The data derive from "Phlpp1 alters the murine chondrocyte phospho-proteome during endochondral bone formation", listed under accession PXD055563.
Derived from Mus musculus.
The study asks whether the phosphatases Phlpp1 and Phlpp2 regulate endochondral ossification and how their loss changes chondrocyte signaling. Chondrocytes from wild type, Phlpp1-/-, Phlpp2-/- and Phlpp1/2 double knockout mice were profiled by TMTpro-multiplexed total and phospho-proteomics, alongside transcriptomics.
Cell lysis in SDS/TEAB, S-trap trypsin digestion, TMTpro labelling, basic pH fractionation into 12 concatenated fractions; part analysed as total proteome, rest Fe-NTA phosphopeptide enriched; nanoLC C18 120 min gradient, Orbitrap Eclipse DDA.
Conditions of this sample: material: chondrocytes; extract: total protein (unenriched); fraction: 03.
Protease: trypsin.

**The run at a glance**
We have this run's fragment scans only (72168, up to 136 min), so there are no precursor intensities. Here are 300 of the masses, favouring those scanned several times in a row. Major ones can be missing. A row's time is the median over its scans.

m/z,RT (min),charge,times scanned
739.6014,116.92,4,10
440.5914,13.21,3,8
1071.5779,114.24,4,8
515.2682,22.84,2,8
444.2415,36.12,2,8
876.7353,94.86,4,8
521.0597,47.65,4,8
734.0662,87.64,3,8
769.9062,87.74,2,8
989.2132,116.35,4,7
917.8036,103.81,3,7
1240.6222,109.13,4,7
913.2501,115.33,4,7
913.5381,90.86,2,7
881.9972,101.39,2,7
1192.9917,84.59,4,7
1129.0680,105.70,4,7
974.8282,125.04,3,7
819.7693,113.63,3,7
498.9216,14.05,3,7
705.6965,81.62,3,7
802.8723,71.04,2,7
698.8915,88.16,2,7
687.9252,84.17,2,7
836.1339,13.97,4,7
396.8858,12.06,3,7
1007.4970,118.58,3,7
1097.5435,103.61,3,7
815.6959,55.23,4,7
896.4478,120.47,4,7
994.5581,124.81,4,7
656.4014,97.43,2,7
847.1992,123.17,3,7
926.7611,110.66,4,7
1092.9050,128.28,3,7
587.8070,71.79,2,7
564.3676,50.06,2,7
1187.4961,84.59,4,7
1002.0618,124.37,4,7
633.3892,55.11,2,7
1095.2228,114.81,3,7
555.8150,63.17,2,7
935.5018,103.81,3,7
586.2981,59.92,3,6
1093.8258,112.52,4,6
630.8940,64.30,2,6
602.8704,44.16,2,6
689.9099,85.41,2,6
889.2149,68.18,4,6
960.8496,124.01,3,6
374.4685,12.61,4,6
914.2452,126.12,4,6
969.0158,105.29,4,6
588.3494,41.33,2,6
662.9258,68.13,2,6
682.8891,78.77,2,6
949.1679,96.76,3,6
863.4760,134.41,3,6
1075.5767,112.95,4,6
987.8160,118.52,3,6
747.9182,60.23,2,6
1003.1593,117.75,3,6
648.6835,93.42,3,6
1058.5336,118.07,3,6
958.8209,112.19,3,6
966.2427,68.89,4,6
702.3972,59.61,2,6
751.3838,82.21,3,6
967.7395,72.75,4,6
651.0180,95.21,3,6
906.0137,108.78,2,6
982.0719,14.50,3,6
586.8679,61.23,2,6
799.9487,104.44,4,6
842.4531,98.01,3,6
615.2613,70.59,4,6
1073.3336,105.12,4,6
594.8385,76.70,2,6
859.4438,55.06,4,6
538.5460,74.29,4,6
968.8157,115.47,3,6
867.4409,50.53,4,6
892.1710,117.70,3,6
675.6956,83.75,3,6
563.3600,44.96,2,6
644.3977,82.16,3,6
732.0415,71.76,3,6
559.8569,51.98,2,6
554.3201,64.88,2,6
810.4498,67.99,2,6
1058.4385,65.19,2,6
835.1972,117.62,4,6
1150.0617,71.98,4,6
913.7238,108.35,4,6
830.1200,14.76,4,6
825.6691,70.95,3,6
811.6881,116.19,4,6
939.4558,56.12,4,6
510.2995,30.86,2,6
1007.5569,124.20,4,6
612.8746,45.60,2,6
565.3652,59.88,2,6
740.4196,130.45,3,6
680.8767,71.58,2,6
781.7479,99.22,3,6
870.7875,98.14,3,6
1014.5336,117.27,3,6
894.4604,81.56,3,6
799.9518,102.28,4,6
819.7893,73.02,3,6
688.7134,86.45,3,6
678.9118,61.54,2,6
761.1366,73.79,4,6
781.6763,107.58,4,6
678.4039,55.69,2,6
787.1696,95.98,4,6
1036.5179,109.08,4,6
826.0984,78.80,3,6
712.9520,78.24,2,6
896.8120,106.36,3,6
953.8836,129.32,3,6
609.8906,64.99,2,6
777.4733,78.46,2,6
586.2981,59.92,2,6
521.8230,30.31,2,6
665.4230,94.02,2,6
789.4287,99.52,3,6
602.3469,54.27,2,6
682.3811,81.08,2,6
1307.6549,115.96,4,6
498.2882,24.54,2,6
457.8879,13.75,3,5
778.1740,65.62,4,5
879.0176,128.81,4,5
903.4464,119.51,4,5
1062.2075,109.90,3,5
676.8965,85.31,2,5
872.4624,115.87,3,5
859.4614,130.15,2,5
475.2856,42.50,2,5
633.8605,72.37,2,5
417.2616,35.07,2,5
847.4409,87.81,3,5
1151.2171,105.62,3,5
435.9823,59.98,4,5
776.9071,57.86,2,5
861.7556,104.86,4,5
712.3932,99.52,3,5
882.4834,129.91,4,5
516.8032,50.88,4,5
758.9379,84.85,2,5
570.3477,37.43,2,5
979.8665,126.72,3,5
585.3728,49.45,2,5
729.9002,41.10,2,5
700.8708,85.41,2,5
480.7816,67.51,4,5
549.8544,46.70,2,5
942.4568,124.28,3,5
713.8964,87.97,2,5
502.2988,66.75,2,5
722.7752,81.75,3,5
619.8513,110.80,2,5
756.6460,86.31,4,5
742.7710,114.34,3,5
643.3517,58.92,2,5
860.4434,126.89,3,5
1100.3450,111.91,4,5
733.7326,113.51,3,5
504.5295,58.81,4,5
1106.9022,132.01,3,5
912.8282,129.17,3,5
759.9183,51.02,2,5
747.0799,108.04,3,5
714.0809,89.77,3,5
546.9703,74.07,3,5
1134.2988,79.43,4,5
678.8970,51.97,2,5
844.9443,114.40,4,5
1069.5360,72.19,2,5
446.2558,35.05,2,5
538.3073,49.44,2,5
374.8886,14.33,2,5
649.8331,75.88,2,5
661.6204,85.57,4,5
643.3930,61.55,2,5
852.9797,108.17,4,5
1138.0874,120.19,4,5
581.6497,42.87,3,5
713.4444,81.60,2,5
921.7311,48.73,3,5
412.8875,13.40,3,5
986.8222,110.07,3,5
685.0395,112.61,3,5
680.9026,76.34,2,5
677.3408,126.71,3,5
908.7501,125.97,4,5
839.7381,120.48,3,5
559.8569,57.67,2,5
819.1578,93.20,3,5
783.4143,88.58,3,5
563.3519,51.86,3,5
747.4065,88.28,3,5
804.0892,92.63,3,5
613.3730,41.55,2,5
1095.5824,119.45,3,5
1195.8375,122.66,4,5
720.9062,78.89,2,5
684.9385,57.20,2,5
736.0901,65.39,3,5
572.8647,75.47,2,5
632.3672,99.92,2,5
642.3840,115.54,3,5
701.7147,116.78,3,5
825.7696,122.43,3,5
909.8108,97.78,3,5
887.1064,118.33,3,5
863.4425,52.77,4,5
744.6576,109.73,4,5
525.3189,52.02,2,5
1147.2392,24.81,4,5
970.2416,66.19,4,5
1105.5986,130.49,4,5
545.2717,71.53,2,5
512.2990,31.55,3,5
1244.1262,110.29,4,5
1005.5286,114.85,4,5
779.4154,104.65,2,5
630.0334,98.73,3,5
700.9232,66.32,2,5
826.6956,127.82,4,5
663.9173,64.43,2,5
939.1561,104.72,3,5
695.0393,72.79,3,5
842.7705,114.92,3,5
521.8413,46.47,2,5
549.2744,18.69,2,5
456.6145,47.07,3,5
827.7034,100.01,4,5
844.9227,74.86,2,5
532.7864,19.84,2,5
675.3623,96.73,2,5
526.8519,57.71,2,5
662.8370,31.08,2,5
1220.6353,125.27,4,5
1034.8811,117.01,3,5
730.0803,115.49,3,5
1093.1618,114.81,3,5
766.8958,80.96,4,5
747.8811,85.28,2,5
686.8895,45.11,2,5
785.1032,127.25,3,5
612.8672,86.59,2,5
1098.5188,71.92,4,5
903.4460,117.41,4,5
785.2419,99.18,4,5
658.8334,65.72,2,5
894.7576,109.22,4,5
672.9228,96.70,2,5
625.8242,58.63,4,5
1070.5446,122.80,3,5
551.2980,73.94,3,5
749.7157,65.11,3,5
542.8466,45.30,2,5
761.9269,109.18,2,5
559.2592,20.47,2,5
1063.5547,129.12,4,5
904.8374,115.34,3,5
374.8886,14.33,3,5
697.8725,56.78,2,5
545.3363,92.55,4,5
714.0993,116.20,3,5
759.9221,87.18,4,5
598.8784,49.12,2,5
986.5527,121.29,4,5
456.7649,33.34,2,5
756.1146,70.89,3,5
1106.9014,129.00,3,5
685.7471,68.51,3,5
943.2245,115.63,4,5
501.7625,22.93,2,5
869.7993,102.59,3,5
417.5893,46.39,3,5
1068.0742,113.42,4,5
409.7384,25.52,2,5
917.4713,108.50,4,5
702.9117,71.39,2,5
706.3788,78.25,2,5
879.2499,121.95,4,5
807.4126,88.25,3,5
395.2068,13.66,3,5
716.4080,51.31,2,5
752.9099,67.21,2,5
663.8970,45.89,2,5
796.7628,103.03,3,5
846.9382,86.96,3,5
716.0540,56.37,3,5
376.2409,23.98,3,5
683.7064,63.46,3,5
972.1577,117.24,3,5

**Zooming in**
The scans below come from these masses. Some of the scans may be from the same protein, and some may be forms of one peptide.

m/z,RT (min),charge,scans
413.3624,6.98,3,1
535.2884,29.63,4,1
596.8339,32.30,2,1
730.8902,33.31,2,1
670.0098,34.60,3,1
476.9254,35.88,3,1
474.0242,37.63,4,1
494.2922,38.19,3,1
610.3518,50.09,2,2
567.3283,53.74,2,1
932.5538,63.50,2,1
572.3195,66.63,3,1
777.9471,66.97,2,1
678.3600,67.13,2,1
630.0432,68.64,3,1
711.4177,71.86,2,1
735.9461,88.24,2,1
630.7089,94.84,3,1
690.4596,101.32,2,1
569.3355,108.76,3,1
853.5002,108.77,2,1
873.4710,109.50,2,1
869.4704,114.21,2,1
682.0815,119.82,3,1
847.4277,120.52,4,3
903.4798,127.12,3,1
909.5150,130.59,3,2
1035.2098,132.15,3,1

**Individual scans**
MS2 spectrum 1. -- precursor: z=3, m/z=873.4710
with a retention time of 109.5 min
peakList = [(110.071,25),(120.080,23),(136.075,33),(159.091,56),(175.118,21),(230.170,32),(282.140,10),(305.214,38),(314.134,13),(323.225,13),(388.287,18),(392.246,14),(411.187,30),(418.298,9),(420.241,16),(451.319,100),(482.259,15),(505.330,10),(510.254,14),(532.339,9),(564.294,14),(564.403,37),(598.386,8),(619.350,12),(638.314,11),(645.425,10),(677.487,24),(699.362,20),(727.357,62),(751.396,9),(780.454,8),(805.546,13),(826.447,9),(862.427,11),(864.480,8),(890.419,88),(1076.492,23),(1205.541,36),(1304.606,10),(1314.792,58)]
Possible identities:
  (+304.21)-DSGYYWEVPPSEVQLLK(+304.21) 99%
Protein: Serine/threonine-protein kinase A-Raf (Araf, P04627)
Ion assignments:
- y1, 451.32
- b5, 890.42
- b4, 727.36
- y9, 1314.79
- imm(W), 159.09
- intact tag, 305.21
- y2, 564.40
- b7, 1205.54
- imm(Y), 136.08
- int(PPSE), 411.19
- y3, 677.49
- b6, 1076.49
- a4, 699.36
- b1, 420.24
- a1, 392.25
- b3, 564.29
- int(PPSEV), 510.25
- int(PSE), 314.13
- y4, 805.55
- a5, 862.43
- int(PPSEVQ), 638.31
- b8, 1304.61

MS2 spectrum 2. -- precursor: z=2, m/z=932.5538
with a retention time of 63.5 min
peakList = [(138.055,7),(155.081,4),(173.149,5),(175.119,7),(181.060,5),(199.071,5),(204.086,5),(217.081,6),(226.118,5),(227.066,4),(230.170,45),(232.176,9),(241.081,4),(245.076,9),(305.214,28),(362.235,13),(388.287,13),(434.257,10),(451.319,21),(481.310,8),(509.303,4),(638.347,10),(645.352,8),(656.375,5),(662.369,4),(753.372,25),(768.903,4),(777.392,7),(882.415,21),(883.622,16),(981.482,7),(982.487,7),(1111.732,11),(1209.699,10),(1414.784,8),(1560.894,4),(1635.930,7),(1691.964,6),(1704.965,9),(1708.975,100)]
Possible identities:
  (+304.21)-GFEDEVK(+304.21)K(+304.21) 99%
Protein: eIF5-mimic protein 2 (Bzw1, Q9CQC6)
Ion assignments:
- intact tag, 305.21
- b4, 753.37
- y1, 451.32
- b5, 882.42
- y2, 883.62
- b1, 362.24
- y4, 1111.73
- b3, 638.35
- a2, 481.31
- b6 iso1, 982.49
- b6, 981.48
- b2, 509.30

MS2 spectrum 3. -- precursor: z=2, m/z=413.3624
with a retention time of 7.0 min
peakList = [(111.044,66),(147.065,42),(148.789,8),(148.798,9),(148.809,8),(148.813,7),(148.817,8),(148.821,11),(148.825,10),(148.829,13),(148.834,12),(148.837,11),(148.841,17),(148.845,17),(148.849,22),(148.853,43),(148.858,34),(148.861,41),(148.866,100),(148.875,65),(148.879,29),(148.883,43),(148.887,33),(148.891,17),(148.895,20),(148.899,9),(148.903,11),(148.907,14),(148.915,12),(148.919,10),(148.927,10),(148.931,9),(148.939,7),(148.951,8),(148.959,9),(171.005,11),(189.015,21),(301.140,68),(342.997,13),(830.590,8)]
Possible identities: not identified

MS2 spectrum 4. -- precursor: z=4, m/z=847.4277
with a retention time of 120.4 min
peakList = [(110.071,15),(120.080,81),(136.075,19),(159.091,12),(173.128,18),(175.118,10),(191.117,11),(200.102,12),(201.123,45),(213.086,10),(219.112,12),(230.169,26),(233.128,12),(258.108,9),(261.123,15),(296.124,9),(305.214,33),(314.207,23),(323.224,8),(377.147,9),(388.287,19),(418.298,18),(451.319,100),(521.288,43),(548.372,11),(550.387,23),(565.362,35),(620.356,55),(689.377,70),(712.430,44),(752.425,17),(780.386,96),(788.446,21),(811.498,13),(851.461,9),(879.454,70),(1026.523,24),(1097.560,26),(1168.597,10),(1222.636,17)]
Possible identities:
  (+304.21)-TDVC(+57.02)VFAAQEDLETM(+15.99)QAFAQVFNK(+304.21) 90%
Protein: eIF5-mimic protein 2 (Bzw1, Q9CQC6)
Ion assignments:
- y1, 451.32
- b4, 780.39
- imm(F), 120.08
- b5, 879.45
- b3, 620.36
- y3, 712.43
- b2, 521.29
- y2, 565.36
- intact tag, 305.21
- b7, 1097.56
- b6, 1026.52
- y4, 811.50
- int(FA), 219.11
- int(AQ), 200.10
- int(FA-CO), 191.12
- b8, 1168.60
- int(QE), 258.11
- a5, 851.46
- int(TM(+15.99)Q), 377.15

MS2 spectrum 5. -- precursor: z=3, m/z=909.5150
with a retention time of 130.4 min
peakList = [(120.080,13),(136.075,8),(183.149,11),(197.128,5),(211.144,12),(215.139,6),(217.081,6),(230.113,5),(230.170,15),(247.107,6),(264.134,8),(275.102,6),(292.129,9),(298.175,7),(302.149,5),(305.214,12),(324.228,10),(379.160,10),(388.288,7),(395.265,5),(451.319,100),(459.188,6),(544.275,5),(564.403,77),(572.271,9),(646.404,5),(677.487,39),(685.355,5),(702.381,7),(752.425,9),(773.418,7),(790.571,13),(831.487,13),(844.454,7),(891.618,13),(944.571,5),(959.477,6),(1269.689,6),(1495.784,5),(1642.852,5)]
Possible identities:
  QYSPLLAAFTTQGQSELTLLLK(+304.21) 90%
Protein: eIF5-mimic protein 2 (Bzw1, Q9CQC6)
Ion assignments:
- y1, 451.32
- y2, 564.40
- y3, 677.49
- y4, 790.57
- imm(F), 120.08
- y5, 891.62
- intact tag, 305.21
- int(PL), 211.14
- int(PL-CO), 183.15
- b3, 379.16
- int(PLL), 324.23
- b5-NH3, 572.27
- b2, 292.13
- imm(Y), 136.08
- a2, 264.13
- int(SPL), 298.18
- b8, 844.45
- b6, 702.38
- b7, 773.42
- b4-NH3, 459.19
- int(SE), 217.08
- b2-NH3, 275.10
- int(LT), 215.14
- int(TQ), 230.11
- b6-NH3, 685.36
- int(PLLA), 395.27
- int(LT-H2O), 197.13

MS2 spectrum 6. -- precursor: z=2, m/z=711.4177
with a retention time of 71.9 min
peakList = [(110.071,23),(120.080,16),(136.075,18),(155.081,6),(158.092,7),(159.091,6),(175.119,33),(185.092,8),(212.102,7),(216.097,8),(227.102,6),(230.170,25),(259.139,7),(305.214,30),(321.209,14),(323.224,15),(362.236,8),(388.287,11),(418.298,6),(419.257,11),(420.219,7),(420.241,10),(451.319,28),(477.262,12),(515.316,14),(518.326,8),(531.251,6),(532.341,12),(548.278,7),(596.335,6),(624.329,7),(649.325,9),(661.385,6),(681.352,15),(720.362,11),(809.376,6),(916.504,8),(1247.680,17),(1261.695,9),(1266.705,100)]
Possible identities:
  (+304.21)-GLGETATVLTR 90%
Protein: DDB1- and CUL4-associated factor 1 (Dcaf1, Q80TR8)
Ion assignments:
- y1, 175.12
- intact tag, 305.21
- b3, 532.34
- b1, 362.24
- b7-H2O, 916.50
- y1-NH3, 158.09
- y2-NH3, 259.14
- b4, 661.39

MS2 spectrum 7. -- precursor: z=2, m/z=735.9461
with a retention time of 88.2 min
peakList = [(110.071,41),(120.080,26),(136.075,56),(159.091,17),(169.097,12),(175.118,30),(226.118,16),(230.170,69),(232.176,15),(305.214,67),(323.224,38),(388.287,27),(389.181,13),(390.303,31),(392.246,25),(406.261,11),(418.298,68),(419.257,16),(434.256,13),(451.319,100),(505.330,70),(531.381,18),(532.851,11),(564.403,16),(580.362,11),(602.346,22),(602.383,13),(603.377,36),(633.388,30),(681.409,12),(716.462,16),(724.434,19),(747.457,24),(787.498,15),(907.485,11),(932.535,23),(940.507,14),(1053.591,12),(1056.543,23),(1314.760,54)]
Possible identities:
  (+304.21)-LLTDC(+57.02)LK(+304.21) 99%
Protein: Serine/threonine-protein kinase A-Raf (Araf, P04627)
Ion assignments:
- y1, 451.32
- b1, 418.30
- intact tag, 305.21
- a1, 390.30
- b4, 747.46
- y3, 724.43
- b2, 531.38
- y2, 564.40
- y5, 940.51
- y6, 1053.59
- b5, 907.49

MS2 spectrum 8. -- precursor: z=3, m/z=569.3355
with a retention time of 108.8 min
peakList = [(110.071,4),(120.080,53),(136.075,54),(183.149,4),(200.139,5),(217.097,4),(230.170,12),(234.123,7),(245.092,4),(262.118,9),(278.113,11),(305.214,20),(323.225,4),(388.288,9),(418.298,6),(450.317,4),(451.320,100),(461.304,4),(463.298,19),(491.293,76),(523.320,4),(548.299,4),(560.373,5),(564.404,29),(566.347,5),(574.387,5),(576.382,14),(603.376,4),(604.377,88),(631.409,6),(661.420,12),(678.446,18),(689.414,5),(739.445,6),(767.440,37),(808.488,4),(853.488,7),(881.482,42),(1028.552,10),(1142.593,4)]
Possible identities:
  (+304.21)-WIYNFNIK(+304.21) 99%
Protein: DnaJ homolog subfamily C member 25 (Dnajc25, A2ALW5)
Ion assignments:
- y1, 451.32
- b2, 604.38
- b1, 491.29
- imm(Y), 136.08
- imm(F), 120.08
- b4, 881.48
- b3, 767.44
- y2, 564.40
- intact tag, 305.21
- a1, 463.30
- y3, 678.45
- a2, 576.38
- y3-NH3, 661.42
- int(YN), 278.11
- b5, 1028.55
- int(NF), 262.12
- a4, 853.49
- int(NF-CO), 234.12
- a3, 739.45
- b6, 1142.59
- y4-NH3, 808.49

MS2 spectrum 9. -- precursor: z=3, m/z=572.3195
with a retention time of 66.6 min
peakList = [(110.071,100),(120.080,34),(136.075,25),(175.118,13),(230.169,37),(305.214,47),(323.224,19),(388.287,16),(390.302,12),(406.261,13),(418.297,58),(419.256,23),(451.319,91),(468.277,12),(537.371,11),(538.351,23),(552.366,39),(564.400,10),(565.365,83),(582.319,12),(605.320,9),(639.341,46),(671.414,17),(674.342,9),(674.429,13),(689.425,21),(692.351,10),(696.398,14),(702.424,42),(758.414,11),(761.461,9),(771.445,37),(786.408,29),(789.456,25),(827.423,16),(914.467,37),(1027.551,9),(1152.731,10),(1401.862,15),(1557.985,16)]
Possible identities:
  (+304.21)-LFHSVC(+57.02)ESK(+304.21) 99%
Protein: N-alpha-acetyltransferase 15, NatA auxiliary subunit (Naa15, Q80UM3)
Ion assignments:
- imm(H), 110.07
- y1, 451.32
- b2, 565.37
- b1, 418.30
- intact tag, 305.21
- b3, 702.42
- b4-H2O, 771.45
- imm(F), 120.08
- b4, 789.46
- y2, 538.35
- y4, 827.42
- a3, 674.43
- a1, 390.30
- a2, 537.37
- a4, 761.46
Likely interfering peptide: (+304.21)-NYGFQIHTK(+304.21), 3+, precursor 572.66. Ions: y2 552.37, b2 582.32, b3 639.34, y3 689.43, b4 786.41, b5 914.47, b6 1027.55

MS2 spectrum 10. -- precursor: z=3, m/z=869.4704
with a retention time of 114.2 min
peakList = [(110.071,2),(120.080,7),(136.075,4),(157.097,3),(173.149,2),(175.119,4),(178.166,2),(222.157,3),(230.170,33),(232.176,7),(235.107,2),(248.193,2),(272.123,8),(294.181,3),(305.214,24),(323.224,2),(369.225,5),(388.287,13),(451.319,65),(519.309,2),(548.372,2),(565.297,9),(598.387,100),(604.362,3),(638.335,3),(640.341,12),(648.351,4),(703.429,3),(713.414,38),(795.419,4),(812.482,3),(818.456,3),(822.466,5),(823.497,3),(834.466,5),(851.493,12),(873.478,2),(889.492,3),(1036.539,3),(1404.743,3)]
Possible identities:
  (+304.21)-DALVN(+0.98)AVVDPLSAYSSAVASVPR 85%
  none of these 15%
Protein: SEC24 homolog B, COPII coat complex component (Sec24b, Q80ZX0)
Ion assignments:
- intact tag, 305.21
- imm(Y), 136.08
- y1, 175.12
- b3, 604.36
- b6, 889.49
- y14, 1404.74
- b4, 703.43
- y10, 1036.54
- b5, 818.46
- y9, 873.48

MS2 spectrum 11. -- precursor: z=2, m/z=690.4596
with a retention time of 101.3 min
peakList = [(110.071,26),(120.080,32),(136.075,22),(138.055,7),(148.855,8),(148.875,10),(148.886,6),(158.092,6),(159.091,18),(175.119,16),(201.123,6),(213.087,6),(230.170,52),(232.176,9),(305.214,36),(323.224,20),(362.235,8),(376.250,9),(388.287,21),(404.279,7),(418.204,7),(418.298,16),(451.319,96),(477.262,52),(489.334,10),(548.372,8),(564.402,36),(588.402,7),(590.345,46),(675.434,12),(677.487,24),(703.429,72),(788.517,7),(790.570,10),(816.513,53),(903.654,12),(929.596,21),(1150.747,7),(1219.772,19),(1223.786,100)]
Possible identities:
  (+304.21)-GDLLLLK(+304.21) 99%
Protein: General transcription factor 3C polypeptide 2 (Gtf3c2, Q8BL74)
Ion assignments:
- y1, 451.32
- b4, 703.43
- b5, 816.51
- b2, 477.26
- b3, 590.35
- y2, 564.40
- intact tag, 305.21
- y3, 677.49
- b6, 929.60
- a4, 675.43
- y5, 903.65
- y4, 790.57
- b1, 362.24
- a5, 788.52

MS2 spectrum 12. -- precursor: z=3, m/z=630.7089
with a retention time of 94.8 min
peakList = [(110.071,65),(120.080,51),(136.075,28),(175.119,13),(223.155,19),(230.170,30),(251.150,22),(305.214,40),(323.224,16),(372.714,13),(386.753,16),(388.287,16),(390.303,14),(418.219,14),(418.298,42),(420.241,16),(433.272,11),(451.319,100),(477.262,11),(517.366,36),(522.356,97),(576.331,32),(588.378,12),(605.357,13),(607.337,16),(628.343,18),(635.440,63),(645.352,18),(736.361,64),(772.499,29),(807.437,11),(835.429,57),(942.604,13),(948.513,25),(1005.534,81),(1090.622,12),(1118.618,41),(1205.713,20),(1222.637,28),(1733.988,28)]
Possible identities:
  (+304.21)-DGVC(+57.02)VLGLHLAK(+304.21) 99%
Protein: Nucleoporin NUP188 (Nup188, Q6ZQH8)
Ion assignments:
- y1, 451.32
- y2, 522.36
- b7, 1005.53
- imm(H), 110.07
- b4, 736.36
- y3, 635.44
- b5, 835.43
- b8, 1118.62
- intact tag, 305.21
- b3, 576.33
- y4, 772.50
- b6, 948.51
- int(LH), 251.15
- int(LH-CO), 223.16
- b9^2, 628.34
- b1, 420.24
- y4^2, 386.75
- y6, 942.60
- a8, 1090.62
- a5, 807.44
- b2, 477.26

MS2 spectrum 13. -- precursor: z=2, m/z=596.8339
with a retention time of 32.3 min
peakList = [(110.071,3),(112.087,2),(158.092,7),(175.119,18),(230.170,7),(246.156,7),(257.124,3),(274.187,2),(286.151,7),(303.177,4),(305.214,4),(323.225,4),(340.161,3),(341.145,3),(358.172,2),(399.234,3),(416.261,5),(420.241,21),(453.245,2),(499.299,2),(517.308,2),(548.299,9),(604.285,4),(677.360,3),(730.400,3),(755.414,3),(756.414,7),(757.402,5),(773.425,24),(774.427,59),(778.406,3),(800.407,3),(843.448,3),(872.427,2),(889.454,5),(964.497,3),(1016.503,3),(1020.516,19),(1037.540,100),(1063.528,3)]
Possible identities:
  (+304.21)-N(+0.98)QQTIGAR 99%
Protein: eIF5-mimic protein 2 (Bzw1, Q9CQC6)
Ion assignments:
- y7, 773.43
- b1, 420.24
- y1, 175.12
- b2, 548.30
- y3-NH3, 286.15
- y2, 246.16
- y1-NH3, 158.09
- y4, 416.26
- intact tag, 305.21
- y3, 303.18
- y4-NH3, 399.23
- y7-H2O, 755.41
- int(QQT-H2O), 340.16
- y5, 517.31
- y5-H2O, 499.30
- imm(R-NH3), 112.09
- int(QQT), 358.17

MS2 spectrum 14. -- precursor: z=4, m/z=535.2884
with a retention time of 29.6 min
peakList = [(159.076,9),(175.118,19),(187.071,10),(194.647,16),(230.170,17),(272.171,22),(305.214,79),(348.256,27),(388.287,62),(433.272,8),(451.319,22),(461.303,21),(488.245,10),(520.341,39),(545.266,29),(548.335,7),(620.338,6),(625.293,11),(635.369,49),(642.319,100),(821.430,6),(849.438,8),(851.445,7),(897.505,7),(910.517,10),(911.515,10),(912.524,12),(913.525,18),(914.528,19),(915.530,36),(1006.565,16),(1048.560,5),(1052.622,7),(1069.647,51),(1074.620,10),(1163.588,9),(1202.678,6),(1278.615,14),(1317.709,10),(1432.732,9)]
Possible identities:
  SK(+304.21)DADDQK(+304.21)PGPSER 99%
Protein: Scaffold attachment factor B1 (Safb, D3YXK2)
Ion assignments:
- y6, 642.32
- intact tag, 305.21
- b3, 635.37
- b2, 520.34
- y5, 545.27
- y1, 175.12
- y6-NH3, 625.29
- y4, 488.25
- y9, 1317.71
- y7, 1074.62
- y10, 1432.73
- y8, 1202.68
- b5, 821.43

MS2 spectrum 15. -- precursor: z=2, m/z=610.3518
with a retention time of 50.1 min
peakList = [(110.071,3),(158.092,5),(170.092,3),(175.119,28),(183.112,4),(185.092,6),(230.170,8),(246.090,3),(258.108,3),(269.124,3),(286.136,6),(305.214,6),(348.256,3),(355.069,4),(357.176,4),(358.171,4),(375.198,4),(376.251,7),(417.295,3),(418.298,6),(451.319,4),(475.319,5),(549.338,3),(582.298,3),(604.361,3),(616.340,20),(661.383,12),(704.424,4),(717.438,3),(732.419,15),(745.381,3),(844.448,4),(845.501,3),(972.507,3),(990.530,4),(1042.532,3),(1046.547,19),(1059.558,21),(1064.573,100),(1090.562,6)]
Possible identities:
  (+304.21)-AVEGAIAER 99%
Protein: Zinc finger protein ZPR1 (Zpr1, Q62384)
Ion assignments:
- y1, 175.12
- y6, 616.34
- b5, 732.42
- b4, 661.38
- b1, 376.25
- intact tag, 305.21
- b2, 475.32
- y1-NH3, 158.09
- y3-NH3, 358.17
- y8, 844.45
- int(VEGA), 357.18
- a5, 704.42
- y3, 375.20
- y7, 745.38
- a1, 348.26
- b3, 604.36
- int(EGA), 258.11
- b6, 845.50

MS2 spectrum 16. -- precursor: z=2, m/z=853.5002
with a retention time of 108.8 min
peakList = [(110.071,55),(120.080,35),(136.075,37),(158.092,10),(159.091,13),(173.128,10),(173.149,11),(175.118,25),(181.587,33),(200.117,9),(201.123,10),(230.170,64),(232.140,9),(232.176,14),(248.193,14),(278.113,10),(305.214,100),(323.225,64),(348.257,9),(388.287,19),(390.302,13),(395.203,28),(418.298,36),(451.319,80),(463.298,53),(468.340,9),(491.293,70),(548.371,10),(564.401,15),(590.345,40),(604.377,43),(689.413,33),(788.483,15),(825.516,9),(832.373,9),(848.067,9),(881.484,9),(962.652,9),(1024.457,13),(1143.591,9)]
The same neutral mass as scan 8, at another charge and at about the same time. Recurring here: scan 8's b1, b2, b4, y1 and y2.
Possible identities:
  (+304.21)-WIYNFNIK(+304.21) 95%
Protein: DnaJ homolog subfamily C member 25 (Dnajc25, A2ALW5)
Ion assignments:
- intact tag, 305.21
- y1, 451.32
- b1, 491.29
- a1, 463.30
- b2, 604.38
- imm(Y), 136.08
- imm(F), 120.08
- y2, 564.40
- imm(W), 159.09
- b4, 881.48
- y4, 825.52

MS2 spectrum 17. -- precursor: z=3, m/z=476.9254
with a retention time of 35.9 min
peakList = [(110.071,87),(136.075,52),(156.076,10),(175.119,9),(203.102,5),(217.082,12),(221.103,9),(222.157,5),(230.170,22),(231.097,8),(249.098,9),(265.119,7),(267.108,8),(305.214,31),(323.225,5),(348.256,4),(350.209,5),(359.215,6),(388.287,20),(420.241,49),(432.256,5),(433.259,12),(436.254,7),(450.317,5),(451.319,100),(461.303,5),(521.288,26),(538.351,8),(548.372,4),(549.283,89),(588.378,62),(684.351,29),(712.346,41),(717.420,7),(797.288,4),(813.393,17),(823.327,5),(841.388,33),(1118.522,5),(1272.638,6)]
Possible identities:
  (+304.21)-DEEGGWK(+304.21) 80%
  none of these 20%
Protein: Geminin coiled-coil domain-containing protein 1 (Gmnc, Q3URY2), if the peptide is right
Ion assignments:
- y1, 451.32
- b2, 549.28
- b1, 420.24
- intact tag, 305.21
- a2, 521.29

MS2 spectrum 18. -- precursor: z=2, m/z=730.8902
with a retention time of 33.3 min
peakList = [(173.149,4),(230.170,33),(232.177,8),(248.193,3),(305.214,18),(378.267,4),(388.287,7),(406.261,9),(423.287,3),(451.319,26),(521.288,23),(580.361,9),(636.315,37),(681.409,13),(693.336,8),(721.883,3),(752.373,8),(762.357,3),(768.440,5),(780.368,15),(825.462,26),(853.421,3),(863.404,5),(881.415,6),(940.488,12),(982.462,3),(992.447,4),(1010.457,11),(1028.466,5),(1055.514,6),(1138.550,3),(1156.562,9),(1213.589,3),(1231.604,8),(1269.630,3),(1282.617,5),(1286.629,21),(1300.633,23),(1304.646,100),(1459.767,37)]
Possible identities:
  (+304.21)-TDDGSTEK(+304.21) 99%
Protein: Scaffold attachment factor B1 (Safb, D3YXK2)
Ion assignments:
- b3, 636.32
- y1, 451.32
- y5, 825.46
- b2, 521.29
- intact tag, 305.21
- b5, 780.37
- y3, 681.41
- y6, 940.49
- b7, 1010.46
- y2, 580.36
- b1, 406.26
- b4, 693.34
- a5, 752.37
- y7, 1055.51
- b6, 881.42
- b6-H2O, 863.40
- y4, 768.44
- a1, 378.27
- b7-H2O, 992.45
- a7, 982.46
- precursor-H2O^2, 721.88
- a6, 853.42
- b5-H2O, 762.36

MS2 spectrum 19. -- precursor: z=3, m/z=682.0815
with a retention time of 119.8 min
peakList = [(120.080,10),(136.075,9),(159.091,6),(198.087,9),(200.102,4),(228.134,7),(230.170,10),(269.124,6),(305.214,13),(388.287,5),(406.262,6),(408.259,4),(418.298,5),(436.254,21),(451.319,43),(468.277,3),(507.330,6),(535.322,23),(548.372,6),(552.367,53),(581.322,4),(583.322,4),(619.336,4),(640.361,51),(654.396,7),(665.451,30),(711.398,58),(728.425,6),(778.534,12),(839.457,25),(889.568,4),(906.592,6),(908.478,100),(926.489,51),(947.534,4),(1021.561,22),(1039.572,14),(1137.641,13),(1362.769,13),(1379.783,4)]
Possible identities:
  (+304.21)-TYAAQSLVQLLTK(+304.21) 99%
Protein: Condensin-2 complex subunit D3 (Ncapd3, Q6ZQK0)
Ion assignments:
- b6-H2O, 908.48
- b4, 711.40
- y2, 552.37
- b6, 926.49
- b3, 640.36
- y1, 451.32
- y3, 665.45
- b5, 839.46
- b7-H2O, 1021.56
- b7, 1039.57
- intact tag, 305.21
- y4, 778.53
- imm(Y), 136.08
- int(VQ), 228.13
- b1, 406.26
- y5, 906.59
- int(AQ), 200.10
- y5-NH3, 889.57
- b10, 1379.78

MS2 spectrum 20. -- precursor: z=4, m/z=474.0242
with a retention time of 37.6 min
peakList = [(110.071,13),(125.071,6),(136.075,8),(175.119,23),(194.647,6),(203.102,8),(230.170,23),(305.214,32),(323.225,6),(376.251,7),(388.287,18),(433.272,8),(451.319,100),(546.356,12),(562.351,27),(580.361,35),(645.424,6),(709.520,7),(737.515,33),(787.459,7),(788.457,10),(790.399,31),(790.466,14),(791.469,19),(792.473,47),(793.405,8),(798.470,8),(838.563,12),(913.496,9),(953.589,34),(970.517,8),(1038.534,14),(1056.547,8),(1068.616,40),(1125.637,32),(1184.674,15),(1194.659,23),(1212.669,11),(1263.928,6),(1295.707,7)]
Against scan 18, the neutral mass is about 432.30 Da heavier. Shared peaks include scan 18's y1 and y2. Shifted by that mass: that scan's b1 to 838.56 (b2 here), b2 to 953.59 (b3 here), b3 to 1068.62 (b4 here), b4 to 1125.64 (b5 here), b5 to 1212.67 (b6 here).
Possible identities:
  (+304.21)-K(+304.21)TDDGSTEK(+304.21) 99%
Protein: Scaffold attachment factor B1 (Safb, D3YXK2)
Ion assignments:
- y1, 451.32
- b4, 1068.62
- y2, 580.36
- b3, 953.59
- b1, 737.52
- intact tag, 305.21
- b5, 1125.64
- y2-H2O, 562.35
- b6-H2O, 1194.66
- a6, 1184.67
- b2, 838.56
- b6, 1212.67
- a1, 709.52
- b7-H2O, 1295.71

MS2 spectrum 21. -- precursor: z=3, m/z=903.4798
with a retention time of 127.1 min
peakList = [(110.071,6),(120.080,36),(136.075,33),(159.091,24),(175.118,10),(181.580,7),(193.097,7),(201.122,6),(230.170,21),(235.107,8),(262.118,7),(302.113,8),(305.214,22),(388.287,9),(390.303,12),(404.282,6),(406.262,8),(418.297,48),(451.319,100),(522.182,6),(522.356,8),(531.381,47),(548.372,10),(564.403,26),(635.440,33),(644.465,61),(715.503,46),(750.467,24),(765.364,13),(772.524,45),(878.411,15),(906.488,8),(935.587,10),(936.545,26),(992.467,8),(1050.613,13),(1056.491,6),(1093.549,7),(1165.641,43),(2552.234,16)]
Possible identities:
  (+304.21)-LLLAGYDDFNC(+57.02)SVWDALK(+304.21) 99%
Protein: Guanine nucleotide-binding protein subunit beta-4 (Gnb4, P29387)
Ion assignments:
- y1, 451.32
- b3, 644.47
- b1, 418.30
- b2, 531.38
- b4, 715.50
- b5, 772.52
- b8, 1165.64
- imm(F), 120.08
- imm(Y), 136.08
- y3, 635.44
- y2, 564.40
- y5, 936.55
- y4, 750.47
- imm(W), 159.09
- intact tag, 305.21
- y12-H2O^2, 878.41
- b7, 1050.61
- a1, 390.30
- b6, 935.59
- int(WD), 302.11
- int(FN), 262.12

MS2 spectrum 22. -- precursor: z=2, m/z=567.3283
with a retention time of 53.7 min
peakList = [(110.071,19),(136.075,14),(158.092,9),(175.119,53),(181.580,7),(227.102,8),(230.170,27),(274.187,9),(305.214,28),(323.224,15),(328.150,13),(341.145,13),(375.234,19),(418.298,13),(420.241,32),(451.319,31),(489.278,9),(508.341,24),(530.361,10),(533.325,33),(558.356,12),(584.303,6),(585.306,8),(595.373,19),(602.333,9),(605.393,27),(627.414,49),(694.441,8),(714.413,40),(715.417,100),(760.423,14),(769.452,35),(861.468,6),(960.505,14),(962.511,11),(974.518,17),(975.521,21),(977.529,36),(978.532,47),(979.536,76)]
Possible identities:
  (+304.21)-DLPETVR 98%
Protein: N-alpha-acetyltransferase 15, NatA auxiliary subunit (Naa15, Q80UM3)
Ion assignments:
- y1, 175.12
- y6, 714.41
- b2, 533.33
- b1, 420.24
- intact tag, 305.21
- y3, 375.23
- int(PET), 328.15
- y1-NH3, 158.09
- y2, 274.19
- y5-NH3, 584.30

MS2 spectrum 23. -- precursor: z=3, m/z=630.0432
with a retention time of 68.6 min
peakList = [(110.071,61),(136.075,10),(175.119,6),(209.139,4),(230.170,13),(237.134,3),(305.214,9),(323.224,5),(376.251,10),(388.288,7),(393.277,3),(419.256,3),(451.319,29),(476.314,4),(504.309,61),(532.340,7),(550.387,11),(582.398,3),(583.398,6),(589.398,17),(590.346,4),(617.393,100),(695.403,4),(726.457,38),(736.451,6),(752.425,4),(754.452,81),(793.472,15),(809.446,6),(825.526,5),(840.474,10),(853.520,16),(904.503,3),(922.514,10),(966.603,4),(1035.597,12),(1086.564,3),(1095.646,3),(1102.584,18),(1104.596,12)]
Possible identities:
  (+304.21)-AQIHVLEGGEVK(+304.21) 99%
Protein: DNA ligase 1 (Lig1, P37913)
Ion assignments:
- b3, 617.39
- b4, 754.45
- imm(H), 110.07
- b2, 504.31
- a4, 726.46
- y1, 451.32
- a3, 589.40
- b5, 853.52
- y5, 793.47
- y7, 1035.60
- y2, 550.39
- b1, 376.25
- y6, 922.51
- intact tag, 305.21
- y4, 736.45
- a5, 825.53
- int(HV-CO), 209.14
- b6, 966.60
- a2, 476.31
- int(HV), 237.13
- b7, 1095.65
- y6-H2O, 904.50

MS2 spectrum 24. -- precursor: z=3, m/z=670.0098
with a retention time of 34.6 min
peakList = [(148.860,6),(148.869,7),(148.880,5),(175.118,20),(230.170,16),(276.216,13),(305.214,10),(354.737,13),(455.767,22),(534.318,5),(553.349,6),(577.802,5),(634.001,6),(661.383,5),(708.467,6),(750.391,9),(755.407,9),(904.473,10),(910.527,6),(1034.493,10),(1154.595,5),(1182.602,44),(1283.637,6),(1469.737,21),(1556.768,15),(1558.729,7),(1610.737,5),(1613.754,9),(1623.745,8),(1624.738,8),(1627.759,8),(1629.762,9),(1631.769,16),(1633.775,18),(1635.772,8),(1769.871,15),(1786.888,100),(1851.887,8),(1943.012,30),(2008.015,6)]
Possible identities:
  (+304.21)-M(+15.99)SSVEEDSDTK(+304.21)R 99%
Protein: Scaffold attachment factor B1 (Safb, D3YXK2)
Ion assignments:
- y5^2, 455.77
- y10, 1469.74
- y1, 175.12
- y11, 1556.77
- y3^2, 354.74
- b7-CH4SO, 1034.49
- intact tag, 305.21
- y5, 910.53
- y3, 708.47
- y8, 1283.64
- precursor, 2008.02
- y7, 1154.60
- y7^2, 577.80
- b4-CH4SO, 661.38

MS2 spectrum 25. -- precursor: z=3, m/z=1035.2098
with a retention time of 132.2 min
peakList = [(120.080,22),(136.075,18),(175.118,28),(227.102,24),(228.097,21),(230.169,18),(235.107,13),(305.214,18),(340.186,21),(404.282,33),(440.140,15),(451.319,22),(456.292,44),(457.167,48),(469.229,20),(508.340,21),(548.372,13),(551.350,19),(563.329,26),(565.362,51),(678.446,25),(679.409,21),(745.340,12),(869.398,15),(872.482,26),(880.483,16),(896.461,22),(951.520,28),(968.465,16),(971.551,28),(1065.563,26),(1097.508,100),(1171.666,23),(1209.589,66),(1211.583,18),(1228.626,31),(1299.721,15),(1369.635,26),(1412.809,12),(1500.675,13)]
Possible identities:
  (+304.21)-SETC(+57.02)SVEIPELEFELGMAVLGGK(+304.21) 90%
Protein: Zinc finger protein ZPR1 (Zpr1, Q62384)
Ion assignments:
- b7, 1097.51
- y3, 565.36
- y4, 678.45
- imm(F), 120.08
- y1, 451.32
- int(EIP), 340.19
- y2, 508.34
- int(EIPE), 469.23
- intact tag, 305.21
- b6, 968.47
- b5, 869.40
- int(PELEFE), 745.34

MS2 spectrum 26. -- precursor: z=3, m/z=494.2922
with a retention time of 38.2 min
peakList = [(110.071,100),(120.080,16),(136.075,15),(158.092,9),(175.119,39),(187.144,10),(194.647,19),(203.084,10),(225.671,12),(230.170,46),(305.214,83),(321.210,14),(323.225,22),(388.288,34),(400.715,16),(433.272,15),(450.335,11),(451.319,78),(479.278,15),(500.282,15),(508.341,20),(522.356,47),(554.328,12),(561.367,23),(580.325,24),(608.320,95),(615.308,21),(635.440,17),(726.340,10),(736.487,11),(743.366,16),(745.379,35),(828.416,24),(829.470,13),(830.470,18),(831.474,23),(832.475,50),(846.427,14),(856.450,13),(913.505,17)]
Possible identities:
  (+304.21)-SSEHTLAK(+304.21) 99%
Protein: DDB1- and CUL4-associated factor 1 (Dcaf1, Q80TR8)
Ion assignments:
- imm(H), 110.07
- b3, 608.32
- intact tag, 305.21
- y1, 451.32
- y2, 522.36
- b4, 745.38
- b5-H2O, 828.42
- a3, 580.33
- y3, 635.44
- b2, 479.28
- b5, 846.43
- y4, 736.49

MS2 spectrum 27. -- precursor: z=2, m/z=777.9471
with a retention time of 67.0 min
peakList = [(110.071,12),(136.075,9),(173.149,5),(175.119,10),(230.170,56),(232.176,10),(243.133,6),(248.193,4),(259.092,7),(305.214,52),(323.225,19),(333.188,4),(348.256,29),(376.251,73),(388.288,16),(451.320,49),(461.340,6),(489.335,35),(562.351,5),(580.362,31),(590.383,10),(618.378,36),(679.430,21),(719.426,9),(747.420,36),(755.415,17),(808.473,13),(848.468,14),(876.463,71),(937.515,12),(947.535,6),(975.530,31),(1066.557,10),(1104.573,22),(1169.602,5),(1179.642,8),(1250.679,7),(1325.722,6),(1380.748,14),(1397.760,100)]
Possible identities:
  (+304.21)-ALEEEVEK(+304.21) 99%
Protein: Optineurin (Optn, Q8K3K8)
Ion assignments:
- b1, 376.25
- b5, 876.46
- intact tag, 305.21
- y1, 451.32
- b3, 618.38
- b4, 747.42
- b2, 489.34
- b6, 975.53
- y2, 580.36
- a1, 348.26
- b7, 1104.57
- y3, 679.43
- a5, 848.47
- y4, 808.47
- y5, 937.52
- a3, 590.38
- y6, 1066.56
- a4, 719.43
- y7, 1179.64
- int(EE), 259.09
- a2, 461.34
- a6, 947.54
- int(LE), 243.13
- y2-H2O, 562.35

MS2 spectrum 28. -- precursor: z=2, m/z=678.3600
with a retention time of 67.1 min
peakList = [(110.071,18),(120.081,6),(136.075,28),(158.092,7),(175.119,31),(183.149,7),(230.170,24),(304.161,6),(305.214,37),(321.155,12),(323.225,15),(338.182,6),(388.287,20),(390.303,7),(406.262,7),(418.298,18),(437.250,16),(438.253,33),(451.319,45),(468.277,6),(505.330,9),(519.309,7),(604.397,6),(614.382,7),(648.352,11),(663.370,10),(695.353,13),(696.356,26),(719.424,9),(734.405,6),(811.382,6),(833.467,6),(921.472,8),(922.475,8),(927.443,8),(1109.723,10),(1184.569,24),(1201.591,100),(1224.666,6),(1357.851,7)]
Possible identities:
  (+304.21)-LEDAADVYR 65%
  none of these 35%
Protein: N-alpha-acetyltransferase 15, NatA auxiliary subunit (Naa15, Q80UM3), if the peptide is right
Ion assignments:
- intact tag, 305.21
- y1, 175.12
- imm(Y), 136.08
- b1, 418.30
- y3, 437.25
- y2-NH3, 321.16
- a1, 390.30
- y1-NH3, 158.09
- y2, 338.18

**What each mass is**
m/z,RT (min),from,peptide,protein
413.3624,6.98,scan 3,unknown,-
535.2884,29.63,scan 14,SK(+304.21)DADDQK(+304.21)PGPSER,Safb
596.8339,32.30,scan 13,(+304.21)-N(+0.98)QQTIGAR,Bzw1
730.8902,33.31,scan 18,(+304.21)-TDDGSTEK(+304.21),Safb
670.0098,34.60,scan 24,(+304.21)-M(+15.99)SSVEEDSDTK(+304.21)R,Safb
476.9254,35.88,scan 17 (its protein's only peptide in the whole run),(+304.21)-DEEGGWK(+304.21) (uncertain),"Gmnc, if the peptide is right (rests on one peptide)"
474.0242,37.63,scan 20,(+304.21)-K(+304.21)TDDGSTEK(+304.21),Safb
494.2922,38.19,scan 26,(+304.21)-SSEHTLAK(+304.21),Dcaf1
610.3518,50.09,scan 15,(+304.21)-AVEGAIAER,Zpr1
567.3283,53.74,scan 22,(+304.21)-DLPETVR,Naa15
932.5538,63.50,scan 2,(+304.21)-GFEDEVK(+304.21)K(+304.21),Bzw1
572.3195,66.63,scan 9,(+304.21)-LFHSVC(+57.02)ESK(+304.21),Naa15
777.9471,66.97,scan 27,(+304.21)-ALEEEVEK(+304.21),Optn
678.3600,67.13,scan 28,(+304.21)-LEDAADVYR (uncertain),"Naa15, if the peptide is right"
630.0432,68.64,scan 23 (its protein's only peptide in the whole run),(+304.21)-AQIHVLEGGEVK(+304.21),Lig1 (rests on one peptide)
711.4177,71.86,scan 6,(+304.21)-GLGETATVLTR,Dcaf1
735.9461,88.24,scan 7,(+304.21)-LLTDC(+57.02)LK(+304.21),Araf
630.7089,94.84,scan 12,(+304.21)-DGVC(+57.02)VLGLHLAK(+304.21),Nup188
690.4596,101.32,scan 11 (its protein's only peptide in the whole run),(+304.21)-GDLLLLK(+304.21),Gtf3c2 (rests on one peptide)
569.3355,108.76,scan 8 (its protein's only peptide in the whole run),(+304.21)-WIYNFNIK(+304.21),Dnajc25 (rests on one peptide)
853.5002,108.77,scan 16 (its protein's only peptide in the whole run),(+304.21)-WIYNFNIK(+304.21),Dnajc25 (rests on one peptide)
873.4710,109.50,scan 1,(+304.21)-DSGYYWEVPPSEVQLLK(+304.21),Araf
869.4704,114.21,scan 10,(+304.21)-DALVN(+0.98)AVVDPLSAYSSAVASVPR,Sec24b
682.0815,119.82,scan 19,(+304.21)-TYAAQSLVQLLTK(+304.21),Ncapd3
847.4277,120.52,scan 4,(+304.21)-TDVC(+57.02)VFAAQEDLETM(+15.99)QAFAQVFNK(+304.21),Bzw1
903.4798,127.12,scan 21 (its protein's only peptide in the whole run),(+304.21)-LLLAGYDDFNC(+57.02)SVWDALK(+304.21),Gnb4 (rests on one peptide)
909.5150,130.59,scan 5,QYSPLLAAFTTQGQSELTLLLK(+304.21),Bzw1
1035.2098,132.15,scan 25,(+304.21)-SETC(+57.02)SVEIPELEFELGMAVLGGK(+304.21),Zpr1

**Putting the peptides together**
- Scans 1 and 7: 2 peptides of Serine/threonine-protein kinase A-Raf (Araf, P04627). These scans cover residues 296-312 and 543-549 of its 604 residues.
- Scans 2, 4, 5 and 13: 4 peptides of eIF5-mimic protein 2 (Bzw1, Q9CQC6). These scans cover residues 93-116, 127-134, 247-254 and 323-344 of its 419 residues.
- Scans 6 and 26: 2 peptides of DDB1- and CUL4-associated factor 1 (Dcaf1, Q80TR8). These scans cover residues 716-723 and 861-871 of its 1506 residues.
- Scans 9 and 22: 2 peptides of N-alpha-acetyltransferase 15, NatA auxiliary subunit (Naa15, Q80UM3). These scans cover residues 715-730 of its 865 residues. Scan 28 may belong here too.
- Scans 14, 18, 20 and 24: 4 peptides of Scaffold attachment factor B1 (Safb, D3YXK2). These scans cover residues 404-415 and 549-571 of its 937 residues.
- Scans 15 and 25: 2 peptides of Zinc finger protein ZPR1 (Zpr1, Q62384). These scans cover residues 166-174 and 328-350 of its 459 residues.